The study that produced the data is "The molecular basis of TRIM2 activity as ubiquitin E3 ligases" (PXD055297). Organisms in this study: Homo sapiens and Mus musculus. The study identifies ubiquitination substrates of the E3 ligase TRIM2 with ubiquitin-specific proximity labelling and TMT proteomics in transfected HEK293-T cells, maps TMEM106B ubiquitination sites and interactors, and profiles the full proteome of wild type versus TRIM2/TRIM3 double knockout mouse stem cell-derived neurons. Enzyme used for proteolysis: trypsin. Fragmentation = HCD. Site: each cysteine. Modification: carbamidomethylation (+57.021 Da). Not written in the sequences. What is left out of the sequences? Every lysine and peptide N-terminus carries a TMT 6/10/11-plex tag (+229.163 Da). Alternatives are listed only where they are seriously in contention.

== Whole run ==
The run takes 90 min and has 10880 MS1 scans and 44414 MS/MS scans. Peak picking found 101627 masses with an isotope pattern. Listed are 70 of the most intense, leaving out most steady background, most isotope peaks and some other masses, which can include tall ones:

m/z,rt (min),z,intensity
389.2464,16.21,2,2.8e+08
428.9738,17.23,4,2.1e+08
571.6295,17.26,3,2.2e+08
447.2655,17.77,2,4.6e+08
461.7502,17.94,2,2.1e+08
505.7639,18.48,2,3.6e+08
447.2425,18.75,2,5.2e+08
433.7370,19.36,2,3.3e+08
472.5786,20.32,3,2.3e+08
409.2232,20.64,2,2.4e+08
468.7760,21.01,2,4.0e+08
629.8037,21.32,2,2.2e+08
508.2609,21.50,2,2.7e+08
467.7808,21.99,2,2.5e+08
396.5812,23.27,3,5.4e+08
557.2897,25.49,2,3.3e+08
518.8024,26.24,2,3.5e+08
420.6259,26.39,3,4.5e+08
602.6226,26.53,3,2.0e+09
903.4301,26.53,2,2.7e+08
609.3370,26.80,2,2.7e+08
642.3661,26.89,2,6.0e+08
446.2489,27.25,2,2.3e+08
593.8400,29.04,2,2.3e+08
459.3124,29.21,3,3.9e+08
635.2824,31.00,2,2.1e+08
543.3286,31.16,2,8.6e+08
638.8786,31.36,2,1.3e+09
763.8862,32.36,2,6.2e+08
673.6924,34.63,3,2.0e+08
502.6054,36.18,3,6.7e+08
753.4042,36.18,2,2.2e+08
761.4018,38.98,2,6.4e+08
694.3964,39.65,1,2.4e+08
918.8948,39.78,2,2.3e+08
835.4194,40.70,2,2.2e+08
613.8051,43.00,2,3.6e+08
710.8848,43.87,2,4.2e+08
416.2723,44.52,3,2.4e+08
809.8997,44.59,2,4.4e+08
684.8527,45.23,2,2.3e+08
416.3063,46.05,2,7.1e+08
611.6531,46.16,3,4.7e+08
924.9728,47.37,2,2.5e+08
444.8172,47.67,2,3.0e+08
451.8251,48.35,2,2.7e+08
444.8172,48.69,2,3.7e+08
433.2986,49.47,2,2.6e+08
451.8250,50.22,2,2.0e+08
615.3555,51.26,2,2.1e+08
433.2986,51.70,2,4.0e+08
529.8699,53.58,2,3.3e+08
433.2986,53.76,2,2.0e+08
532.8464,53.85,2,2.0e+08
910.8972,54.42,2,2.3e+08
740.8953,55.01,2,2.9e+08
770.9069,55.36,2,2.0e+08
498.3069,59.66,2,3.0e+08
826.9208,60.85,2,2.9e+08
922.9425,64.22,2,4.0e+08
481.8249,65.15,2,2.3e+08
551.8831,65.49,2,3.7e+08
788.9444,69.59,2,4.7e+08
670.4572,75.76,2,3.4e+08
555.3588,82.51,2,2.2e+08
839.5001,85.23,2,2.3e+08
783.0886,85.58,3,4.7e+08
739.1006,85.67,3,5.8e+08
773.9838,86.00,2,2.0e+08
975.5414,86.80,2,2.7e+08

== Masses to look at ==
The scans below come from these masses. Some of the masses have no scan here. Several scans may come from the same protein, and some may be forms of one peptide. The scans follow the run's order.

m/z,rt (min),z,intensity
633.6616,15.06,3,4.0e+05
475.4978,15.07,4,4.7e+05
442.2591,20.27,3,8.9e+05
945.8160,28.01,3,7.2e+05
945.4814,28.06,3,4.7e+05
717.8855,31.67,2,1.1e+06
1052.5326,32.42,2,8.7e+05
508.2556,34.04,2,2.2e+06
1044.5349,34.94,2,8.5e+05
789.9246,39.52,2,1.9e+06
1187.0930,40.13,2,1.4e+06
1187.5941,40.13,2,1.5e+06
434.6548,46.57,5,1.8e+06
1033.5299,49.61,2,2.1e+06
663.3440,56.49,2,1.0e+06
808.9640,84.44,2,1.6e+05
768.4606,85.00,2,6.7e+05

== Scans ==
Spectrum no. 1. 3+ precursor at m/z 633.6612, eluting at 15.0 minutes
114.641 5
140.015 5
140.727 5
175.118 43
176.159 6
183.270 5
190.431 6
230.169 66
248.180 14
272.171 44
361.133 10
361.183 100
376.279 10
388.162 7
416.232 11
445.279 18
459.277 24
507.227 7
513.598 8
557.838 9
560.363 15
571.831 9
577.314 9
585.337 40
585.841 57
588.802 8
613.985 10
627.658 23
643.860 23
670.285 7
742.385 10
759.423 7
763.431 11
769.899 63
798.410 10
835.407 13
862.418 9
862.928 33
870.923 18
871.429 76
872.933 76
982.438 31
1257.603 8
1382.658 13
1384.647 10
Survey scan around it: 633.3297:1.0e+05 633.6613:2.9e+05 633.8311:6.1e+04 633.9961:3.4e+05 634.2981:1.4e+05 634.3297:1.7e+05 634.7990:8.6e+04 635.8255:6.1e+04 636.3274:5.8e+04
Top candidate: GESGKPGASGHN[Deamidated]GER
Posterior probability: 0.99
Annotation: 175.118 is y1+, 230.169 is whole tag, 361.183 is y3+, 416.232 is b2+, 459.277 is b5++, 507.227 is int. PGASGH, 571.831 is b8++, 627.658 is parent-H2O+++, 643.860 is b10++, 670.285 is y6+, 742.385 is y13++, 769.899 is b12++, 798.410 is b13++, 862.928 is b14++, 982.438 is y10+

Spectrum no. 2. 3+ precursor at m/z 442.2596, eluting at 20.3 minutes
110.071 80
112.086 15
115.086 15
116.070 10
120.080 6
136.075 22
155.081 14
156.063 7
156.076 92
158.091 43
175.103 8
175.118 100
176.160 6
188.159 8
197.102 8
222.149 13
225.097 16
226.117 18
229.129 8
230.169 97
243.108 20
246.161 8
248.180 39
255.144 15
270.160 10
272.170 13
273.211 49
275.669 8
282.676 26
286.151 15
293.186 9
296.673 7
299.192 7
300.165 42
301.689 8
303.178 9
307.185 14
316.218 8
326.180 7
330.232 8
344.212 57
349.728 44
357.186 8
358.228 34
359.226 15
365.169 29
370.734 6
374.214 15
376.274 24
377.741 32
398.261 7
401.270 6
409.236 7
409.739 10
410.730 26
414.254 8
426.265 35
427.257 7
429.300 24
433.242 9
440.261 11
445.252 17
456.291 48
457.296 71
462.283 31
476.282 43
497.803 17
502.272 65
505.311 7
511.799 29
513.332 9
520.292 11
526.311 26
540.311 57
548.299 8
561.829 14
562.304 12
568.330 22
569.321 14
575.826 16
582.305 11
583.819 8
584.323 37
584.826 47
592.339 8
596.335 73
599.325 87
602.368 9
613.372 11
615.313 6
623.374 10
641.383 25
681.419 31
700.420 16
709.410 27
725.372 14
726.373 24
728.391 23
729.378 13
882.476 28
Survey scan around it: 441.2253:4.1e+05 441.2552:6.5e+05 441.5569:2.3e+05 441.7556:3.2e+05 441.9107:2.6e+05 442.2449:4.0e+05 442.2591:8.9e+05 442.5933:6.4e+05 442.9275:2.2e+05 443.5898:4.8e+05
Top candidate: GRP[Oxidation]GLPGAAGAR
Posterior probability: 0.75
Annotation: 112.086 is Imm-R-NH3, 158.091 is y1-NH3+, 175.118 is y1+, 222.149 is b2++, 226.117 is int. PGA, 229.129 is y2-NH3+, 230.169 is whole tag, 270.160 is b3-NH3++, 286.151 is y3-NH3+, 300.165 is y7++, 303.178 is y3+, 307.185 is b4++, 357.186 is y4-NH3+, 374.214 is y4+, 426.265 is b2-NH3+, 440.261 is int. RP[Oxidation]GL, 445.252 is y5+, 476.282 is b8++, 502.272 is y6+, 511.799 is b9++, 540.311 is b10++, 575.826 is b11++, 582.305 is y7-NH3+, 596.335 is b4-NH3+, 599.325 is y7+, 709.410 is b5-NH3+, 882.476 is y10+

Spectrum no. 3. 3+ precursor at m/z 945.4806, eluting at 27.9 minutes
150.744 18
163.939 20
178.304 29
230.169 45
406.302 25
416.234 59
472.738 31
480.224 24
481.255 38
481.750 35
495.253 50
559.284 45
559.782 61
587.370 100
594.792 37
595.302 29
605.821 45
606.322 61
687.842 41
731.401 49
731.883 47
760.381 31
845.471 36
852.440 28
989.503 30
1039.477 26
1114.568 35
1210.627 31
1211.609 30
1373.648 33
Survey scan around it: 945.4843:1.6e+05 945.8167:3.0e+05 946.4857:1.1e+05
Top candidate: GEPGPQGHAGAQGPPGPPGNNGSPGGK
Posterior probability: 0.90
Annotation: 230.169 is whole tag, 416.234 is b2+, 495.253 is b8++, 559.284 is b10++, 559.782 is b10++ 13C, 587.370 is y4+, 594.792 is b11++, 605.821 is y11++, 606.322 is y11++ 13C, 845.471 is y7+, 852.440 is b7+, 989.503 is b8+, 1210.627 is y11+

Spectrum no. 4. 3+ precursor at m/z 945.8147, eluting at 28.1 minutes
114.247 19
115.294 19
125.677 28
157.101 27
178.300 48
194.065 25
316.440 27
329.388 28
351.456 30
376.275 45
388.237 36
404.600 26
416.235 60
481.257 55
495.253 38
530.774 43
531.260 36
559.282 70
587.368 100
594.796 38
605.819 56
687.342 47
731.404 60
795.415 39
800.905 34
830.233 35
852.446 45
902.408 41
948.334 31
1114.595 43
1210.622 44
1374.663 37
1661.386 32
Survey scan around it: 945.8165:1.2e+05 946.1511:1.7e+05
Top candidate: GEPGPQGHAGAQGPPGPPGNNGSPGGK with an M+1 precursor
Posterior probability: 0.90
Annotation: 376.275 is y1+, 388.237 is a2+, 416.235 is b2+, 495.253 is b8++, 530.774 is b9++, 559.282 is b10++, 587.368 is y4+, 594.796 is b11++, 605.819 is y11++, 687.342 is b13++, 795.415 is b6+, 852.446 is b7+, 1210.622 is y11+

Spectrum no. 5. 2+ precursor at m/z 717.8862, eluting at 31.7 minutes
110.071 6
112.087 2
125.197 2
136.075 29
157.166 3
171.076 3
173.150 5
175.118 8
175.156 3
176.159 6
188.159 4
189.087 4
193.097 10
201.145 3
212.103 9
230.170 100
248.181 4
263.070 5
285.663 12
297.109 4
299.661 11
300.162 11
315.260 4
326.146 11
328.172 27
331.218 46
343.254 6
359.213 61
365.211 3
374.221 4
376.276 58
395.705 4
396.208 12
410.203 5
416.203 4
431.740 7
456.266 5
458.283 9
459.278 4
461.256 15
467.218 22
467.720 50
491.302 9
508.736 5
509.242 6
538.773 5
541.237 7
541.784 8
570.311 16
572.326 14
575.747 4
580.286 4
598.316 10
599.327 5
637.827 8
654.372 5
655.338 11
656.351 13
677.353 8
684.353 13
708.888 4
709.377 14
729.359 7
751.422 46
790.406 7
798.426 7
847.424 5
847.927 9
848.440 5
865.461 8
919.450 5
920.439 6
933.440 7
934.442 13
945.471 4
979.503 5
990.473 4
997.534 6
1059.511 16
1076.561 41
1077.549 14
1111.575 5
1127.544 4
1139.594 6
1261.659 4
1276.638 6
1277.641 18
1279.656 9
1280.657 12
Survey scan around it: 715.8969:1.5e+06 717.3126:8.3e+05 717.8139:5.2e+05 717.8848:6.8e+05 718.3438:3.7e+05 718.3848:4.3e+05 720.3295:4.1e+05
Top candidate: EPNNPYDK
Posterior probability: 0.99
Annotation: 136.075 is Imm-Y, 230.170 is whole tag, 326.146 is int. PNN, 331.218 is a1+, 359.213 is b1+, 376.276 is y1+, 456.266 is b2+, 491.302 is y2+, 538.773 is y7++, 570.311 is b3+, 654.372 is y3+, 684.353 is b4+, 708.888 is parent-H2O++, 709.377 is parent-NH3++, 751.422 is y4+, 848.440 is y5-NH3+, 865.461 is y5+, 979.503 is y6+, 1059.511 is b7+, 1076.561 is y7+

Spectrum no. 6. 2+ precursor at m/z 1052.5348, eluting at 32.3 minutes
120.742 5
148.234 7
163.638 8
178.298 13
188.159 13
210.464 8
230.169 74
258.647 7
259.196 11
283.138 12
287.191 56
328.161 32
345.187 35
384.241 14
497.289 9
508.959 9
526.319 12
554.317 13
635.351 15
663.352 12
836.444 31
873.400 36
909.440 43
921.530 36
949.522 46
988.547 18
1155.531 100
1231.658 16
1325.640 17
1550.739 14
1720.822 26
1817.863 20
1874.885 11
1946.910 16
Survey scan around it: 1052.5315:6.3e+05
Top candidate: GPP[Oxidation]GPQGLPGQP[Oxidation]GTAGEP[Oxidation]GR
Posterior probability: 0.40
Annotation: 230.169 is whole tag, 259.196 is a1+, 283.138 is int. GPQ, 287.191 is b1+, 328.161 is y3-NH3+, 345.187 is y3+, 384.241 is b2+, 497.289 is b3+, 526.319 is a4+, 554.317 is b4+, 836.444 is b7+, 873.400 is y9+, 909.440 is y19++, 921.530 is a8+, 949.522 is b8+, 1155.531 is y12+, 1231.658 is b11+, 1325.640 is y14+, 1550.739 is y16+, 1720.822 is y18+, 1817.863 is y19+

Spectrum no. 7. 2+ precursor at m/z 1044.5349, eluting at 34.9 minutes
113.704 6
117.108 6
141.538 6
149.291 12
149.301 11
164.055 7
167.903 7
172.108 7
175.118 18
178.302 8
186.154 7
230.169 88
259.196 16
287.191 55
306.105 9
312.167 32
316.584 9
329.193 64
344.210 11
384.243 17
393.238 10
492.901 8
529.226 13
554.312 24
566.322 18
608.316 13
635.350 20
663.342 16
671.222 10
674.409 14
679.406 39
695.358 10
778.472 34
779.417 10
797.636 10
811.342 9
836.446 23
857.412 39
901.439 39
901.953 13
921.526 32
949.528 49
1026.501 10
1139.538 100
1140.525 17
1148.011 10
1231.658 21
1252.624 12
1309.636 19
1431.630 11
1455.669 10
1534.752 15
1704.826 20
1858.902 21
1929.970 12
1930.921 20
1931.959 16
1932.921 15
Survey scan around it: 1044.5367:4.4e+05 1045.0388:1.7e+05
Top candidate: GPP[Oxidation]GPQGLPGQP[Oxidation]GTAGEPGR
Posterior probability: 0.40
Annotation: 175.118 is y1+, 230.169 is whole tag, 259.196 is a1+, 287.191 is b1+, 312.167 is y3-NH3+, 329.193 is y3+, 384.243 is b2+, 529.226 is int. P[Oxidation]GTAGE, 554.312 is b4+, 779.417 is b6+, 836.446 is b7+, 857.412 is y9+, 901.439 is y19++, 921.526 is a8+, 949.528 is b8+, 1139.538 is y12+, 1231.658 is b11+, 1252.624 is y13+, 1309.636 is y14+, 1534.752 is y16+, 1704.826 is y18+

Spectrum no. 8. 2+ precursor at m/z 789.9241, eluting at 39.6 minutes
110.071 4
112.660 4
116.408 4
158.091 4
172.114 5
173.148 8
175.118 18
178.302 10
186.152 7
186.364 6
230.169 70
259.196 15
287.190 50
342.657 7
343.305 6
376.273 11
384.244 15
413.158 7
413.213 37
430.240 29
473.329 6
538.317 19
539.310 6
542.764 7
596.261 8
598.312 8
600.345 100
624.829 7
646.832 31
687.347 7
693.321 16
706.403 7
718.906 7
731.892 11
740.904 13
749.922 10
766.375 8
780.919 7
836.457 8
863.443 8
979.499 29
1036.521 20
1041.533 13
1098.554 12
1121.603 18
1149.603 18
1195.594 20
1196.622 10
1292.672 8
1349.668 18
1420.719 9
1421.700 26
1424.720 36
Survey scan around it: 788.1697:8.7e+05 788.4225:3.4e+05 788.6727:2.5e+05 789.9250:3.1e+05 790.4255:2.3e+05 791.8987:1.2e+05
Top candidate: GPPGPAGTN[Deamidated]GIPGTR
Posterior probability: 0.99
Annotation: 158.091 is y1-NH3+, 175.118 is y1+, 230.169 is whole tag, 259.196 is a1+, 287.190 is b1+, 384.244 is b2+, 413.213 is y4-NH3+, 430.240 is y4+, 538.317 is b4+, 598.312 is y13++, 600.345 is y6+, 646.832 is y14++, 706.403 is b6+, 780.919 is parent-H2O++, 979.499 is b9+, 1036.521 is b10+, 1041.533 is y11+, 1098.554 is y12+, 1149.603 is b11+, 1195.594 is y13+, 1292.672 is y14+

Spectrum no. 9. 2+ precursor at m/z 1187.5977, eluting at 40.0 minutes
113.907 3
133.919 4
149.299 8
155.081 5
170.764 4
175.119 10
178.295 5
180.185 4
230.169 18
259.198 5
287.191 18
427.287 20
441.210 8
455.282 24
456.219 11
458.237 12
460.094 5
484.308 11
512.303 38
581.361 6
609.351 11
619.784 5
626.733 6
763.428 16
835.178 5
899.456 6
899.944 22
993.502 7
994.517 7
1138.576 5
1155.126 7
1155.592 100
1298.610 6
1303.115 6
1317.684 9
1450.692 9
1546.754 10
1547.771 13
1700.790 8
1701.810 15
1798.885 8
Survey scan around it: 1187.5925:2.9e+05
Top candidate: GPAGPPGPPGASGSP[Oxidation]GLQGMPGER with an M+1 precursor
Posterior probability: 0.35
Other contenders: GPAGPPGPP[Oxidation]GASGSPGLQGMPGER with an M+1 precursor - 0.35; GPAGPPGPPGASGSPGLQGM[Oxidation]PGER with an M+1 precursor - 0.15
Same sequence; the site is what is uncertain.
Annotation for the leading candidate: 175.119 is y1+, 230.169 is whole tag, 259.198 is a1+, 287.191 is b1+, 427.287 is a3+, 441.210 is y4-NH3+, 455.282 is b3+, 458.237 is y4+, 484.308 is a4+, 512.303 is b4+, 581.361 is a5+, 609.351 is b5+, 763.428 is b7+

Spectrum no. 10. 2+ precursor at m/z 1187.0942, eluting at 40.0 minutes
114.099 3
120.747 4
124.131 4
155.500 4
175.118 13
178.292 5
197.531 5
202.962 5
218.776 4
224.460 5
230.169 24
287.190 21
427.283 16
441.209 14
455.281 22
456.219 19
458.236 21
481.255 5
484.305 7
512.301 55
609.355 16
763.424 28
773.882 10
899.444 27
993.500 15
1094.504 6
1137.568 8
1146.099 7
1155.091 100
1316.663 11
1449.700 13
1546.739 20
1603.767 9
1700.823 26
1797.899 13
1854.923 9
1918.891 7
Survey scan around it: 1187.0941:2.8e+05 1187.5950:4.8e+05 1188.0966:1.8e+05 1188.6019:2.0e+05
Top candidate: GPAGPPGPPGASGSPGLQGM[Oxidation]PGER
Posterior probability: 0.90
Annotation: 175.118 is y1+, 230.169 is whole tag, 287.190 is b1+, 427.283 is a3+, 441.209 is y4-NH3+, 455.281 is b3+, 458.236 is y4+, 484.305 is a4+, 512.301 is b4+, 609.355 is b5+, 763.424 is b7+, 1137.568 is y12-CH4SO+, 1155.091 is parent-CH4SO++, 1316.663 is b14+, 1449.700 is y16-CH4SO+, 1603.767 is y18-CH4SO+, 1700.823 is y19-CH4SO+, 1918.891 is y21+

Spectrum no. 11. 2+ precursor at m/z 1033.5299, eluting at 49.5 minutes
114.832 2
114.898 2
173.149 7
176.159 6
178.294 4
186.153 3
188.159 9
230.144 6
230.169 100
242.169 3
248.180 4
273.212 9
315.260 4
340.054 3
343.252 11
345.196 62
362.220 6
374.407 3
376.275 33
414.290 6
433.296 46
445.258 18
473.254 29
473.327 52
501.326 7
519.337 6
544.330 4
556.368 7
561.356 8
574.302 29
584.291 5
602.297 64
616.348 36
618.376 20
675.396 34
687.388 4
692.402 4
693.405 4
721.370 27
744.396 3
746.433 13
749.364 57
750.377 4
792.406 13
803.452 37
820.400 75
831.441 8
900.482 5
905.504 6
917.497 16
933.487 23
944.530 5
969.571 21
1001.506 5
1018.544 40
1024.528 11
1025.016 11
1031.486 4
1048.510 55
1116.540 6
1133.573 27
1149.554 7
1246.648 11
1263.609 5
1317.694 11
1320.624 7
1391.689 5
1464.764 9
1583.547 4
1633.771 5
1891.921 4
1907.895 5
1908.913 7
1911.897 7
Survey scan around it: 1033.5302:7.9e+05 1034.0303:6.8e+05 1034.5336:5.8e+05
Top candidate: DQEFAIDTNGAGGQGK
Posterior probability: 0.99
Annotation: 230.169 is whole tag, 345.196 is b1+, 376.275 is y1+, 433.296 is y2+, 445.258 is a2+, 473.254 is b2+, 544.330 is y3-NH3+, 561.356 is y3+, 574.302 is a3+, 584.291 is b3-H2O+, 602.297 is b3+, 618.376 is y4+, 675.396 is y5+, 721.370 is a4+, 746.433 is y6+, 749.364 is b4+, 792.406 is a5+, 803.452 is y7+, 820.400 is b5+, 917.497 is y8+, 933.487 is b6+, 1018.544 is y9+, 1024.528 is parent-H2O++, 1025.016 is parent-NH3++, 1031.486 is b7-NH3+, 1048.510 is b7+, 1116.540 is y10-NH3+, 1133.573 is y10+, 1149.554 is b8+, 1246.648 is y11+, 1263.609 is b9+, 1317.694 is y12+, 1320.624 is b10+, 1464.764 is y13+, 1633.771 is b14+

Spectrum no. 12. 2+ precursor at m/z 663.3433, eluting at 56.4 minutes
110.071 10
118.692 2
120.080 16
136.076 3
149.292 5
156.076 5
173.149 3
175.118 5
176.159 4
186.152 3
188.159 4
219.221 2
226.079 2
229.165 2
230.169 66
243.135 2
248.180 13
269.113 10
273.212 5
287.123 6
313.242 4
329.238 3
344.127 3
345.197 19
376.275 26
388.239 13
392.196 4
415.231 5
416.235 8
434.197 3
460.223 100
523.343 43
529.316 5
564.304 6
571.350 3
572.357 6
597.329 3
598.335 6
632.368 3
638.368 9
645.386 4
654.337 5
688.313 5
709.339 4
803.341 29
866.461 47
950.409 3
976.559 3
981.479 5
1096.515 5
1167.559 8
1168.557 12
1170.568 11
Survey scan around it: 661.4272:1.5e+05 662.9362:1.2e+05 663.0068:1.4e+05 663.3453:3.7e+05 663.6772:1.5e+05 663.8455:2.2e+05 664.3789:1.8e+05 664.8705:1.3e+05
Top candidate: DDPMDFK
Posterior probability: 0.95
Annotation: 120.080 is Imm-F, 230.169 is whole tag, 344.127 is int. DPM, 345.197 is b1+, 376.275 is y1+, 460.223 is b2+, 523.343 is y2+, 638.368 is y3+, 654.337 is parent-H2O++, 688.313 is b4+, 803.341 is b5+, 866.461 is y5+, 950.409 is b6+, 981.479 is y6+

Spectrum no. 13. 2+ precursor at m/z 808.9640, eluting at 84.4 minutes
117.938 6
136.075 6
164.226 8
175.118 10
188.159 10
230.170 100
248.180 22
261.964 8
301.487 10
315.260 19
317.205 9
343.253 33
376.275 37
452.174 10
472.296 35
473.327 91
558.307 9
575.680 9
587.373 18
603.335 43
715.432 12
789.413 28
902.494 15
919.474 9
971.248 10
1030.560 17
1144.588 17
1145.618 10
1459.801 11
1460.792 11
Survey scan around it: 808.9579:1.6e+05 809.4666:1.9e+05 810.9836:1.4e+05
Top candidate: LEMWLQNPK
Posterior probability: 0.99
Annotation: 230.170 is whole tag, 315.260 is a1+, 343.253 is b1+, 376.275 is y1+, 472.296 is b2+, 473.327 is y2+, 587.373 is y3+, 603.335 is b3+, 715.432 is y4+, 789.413 is b4+, 902.494 is b5+, 1030.560 is b6+, 1144.588 is b7+, 1145.618 is y7+

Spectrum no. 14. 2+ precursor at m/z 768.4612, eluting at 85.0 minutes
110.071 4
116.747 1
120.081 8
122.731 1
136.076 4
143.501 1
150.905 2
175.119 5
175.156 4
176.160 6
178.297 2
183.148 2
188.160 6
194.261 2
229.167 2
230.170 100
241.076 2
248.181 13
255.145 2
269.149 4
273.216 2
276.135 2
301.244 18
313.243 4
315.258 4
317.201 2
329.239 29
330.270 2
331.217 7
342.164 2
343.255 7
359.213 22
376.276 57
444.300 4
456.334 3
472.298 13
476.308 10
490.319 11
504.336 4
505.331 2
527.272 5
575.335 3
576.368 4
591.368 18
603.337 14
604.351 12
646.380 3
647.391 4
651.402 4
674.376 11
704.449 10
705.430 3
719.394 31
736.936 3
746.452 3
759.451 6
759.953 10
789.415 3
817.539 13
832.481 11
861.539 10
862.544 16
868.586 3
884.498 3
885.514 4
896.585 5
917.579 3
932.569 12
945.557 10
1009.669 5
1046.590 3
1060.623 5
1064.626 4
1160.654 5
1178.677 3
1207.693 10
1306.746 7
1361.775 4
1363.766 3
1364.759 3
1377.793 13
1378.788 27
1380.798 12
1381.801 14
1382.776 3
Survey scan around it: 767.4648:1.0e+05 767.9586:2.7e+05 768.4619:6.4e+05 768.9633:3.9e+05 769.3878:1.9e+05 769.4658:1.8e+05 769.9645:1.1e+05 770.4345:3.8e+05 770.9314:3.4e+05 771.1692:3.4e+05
Top candidate: VFQDLLTNK
Posterior probability: 0.99
Annotation: 120.081 is Imm-F, 230.170 is whole tag, 301.244 is a1+, 329.239 is b1+, 376.276 is y1+, 476.308 is b2+, 490.319 is y2+, 576.368 is a3+, 591.368 is y3+, 604.351 is y8++, 704.449 is y4+, 719.394 is b4+, 759.953 is parent-NH3++, 817.539 is y5+, 832.481 is b5+, 932.569 is y6+, 945.557 is b6+, 1060.623 is y7+, 1160.654 is b8+, 1207.693 is y8+

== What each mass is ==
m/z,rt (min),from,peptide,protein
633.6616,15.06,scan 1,GESGKPGASGHN[Deamidated]GER,Col3a1
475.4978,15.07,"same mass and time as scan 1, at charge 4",GESGKPGASGHN[Deamidated]GER,Col3a1
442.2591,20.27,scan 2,GRP[Oxidation]GLPGAAGAR (uncertain),"Col3a1, if the peptide is right"
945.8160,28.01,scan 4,GEPGPQGHAGAQGPPGPPGNNGSPGGK with an M+1 precursor,Col3a1
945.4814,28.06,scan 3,GEPGPQGHAGAQGPPGPPGNNGSPGGK,Col3a1
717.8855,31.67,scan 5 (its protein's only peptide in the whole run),EPNNPYDK,Hltf (rests on one peptide)
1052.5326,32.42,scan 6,GPP[Oxidation]GPQGLPGQP[Oxidation]GTAGEP[Oxidation]GR (only a guess),"Col3a1, if the peptide is right"
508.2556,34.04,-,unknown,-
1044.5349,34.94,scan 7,GPP[Oxidation]GPQGLPGQP[Oxidation]GTAGEPGR (only a guess),"Col3a1, if the peptide is right"
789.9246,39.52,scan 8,GPPGPAGTN[Deamidated]GIPGTR,Col3a1
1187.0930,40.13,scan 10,GPAGPPGPPGASGSPGLQGM[Oxidation]PGER,Col3a1
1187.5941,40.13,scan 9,GPAGPPGPPGASGSP[Oxidation]GLQGMPGER with an M+1 precursor (site uncertain),Col3a1
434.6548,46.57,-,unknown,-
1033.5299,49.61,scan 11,DQEFAIDTNGAGGQGK,Flnb
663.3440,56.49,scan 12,DDPMDFK,Col3a1
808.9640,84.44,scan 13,LEMWLQNPK,Ints1
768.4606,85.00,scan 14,VFQDLLTNK,Ints1

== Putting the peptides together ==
- Scans 1, 3, 4, 8, 9, 10 and 12: 5 peptides of Collagen alpha-1(III) chain (Col3a1, P08121). These scans cover residues 368-394, 413-427, 707-730, 977-991 and 1220-1226 of its 1464 residues. Scans 2, 6 and 7 may belong here too.
- Scans 13 and 14: 2 peptides of Integrator complex subunit 1 (Ints1, Q6P4S8). These scans cover residues 373-381 and 482-490 of its 2195 residues.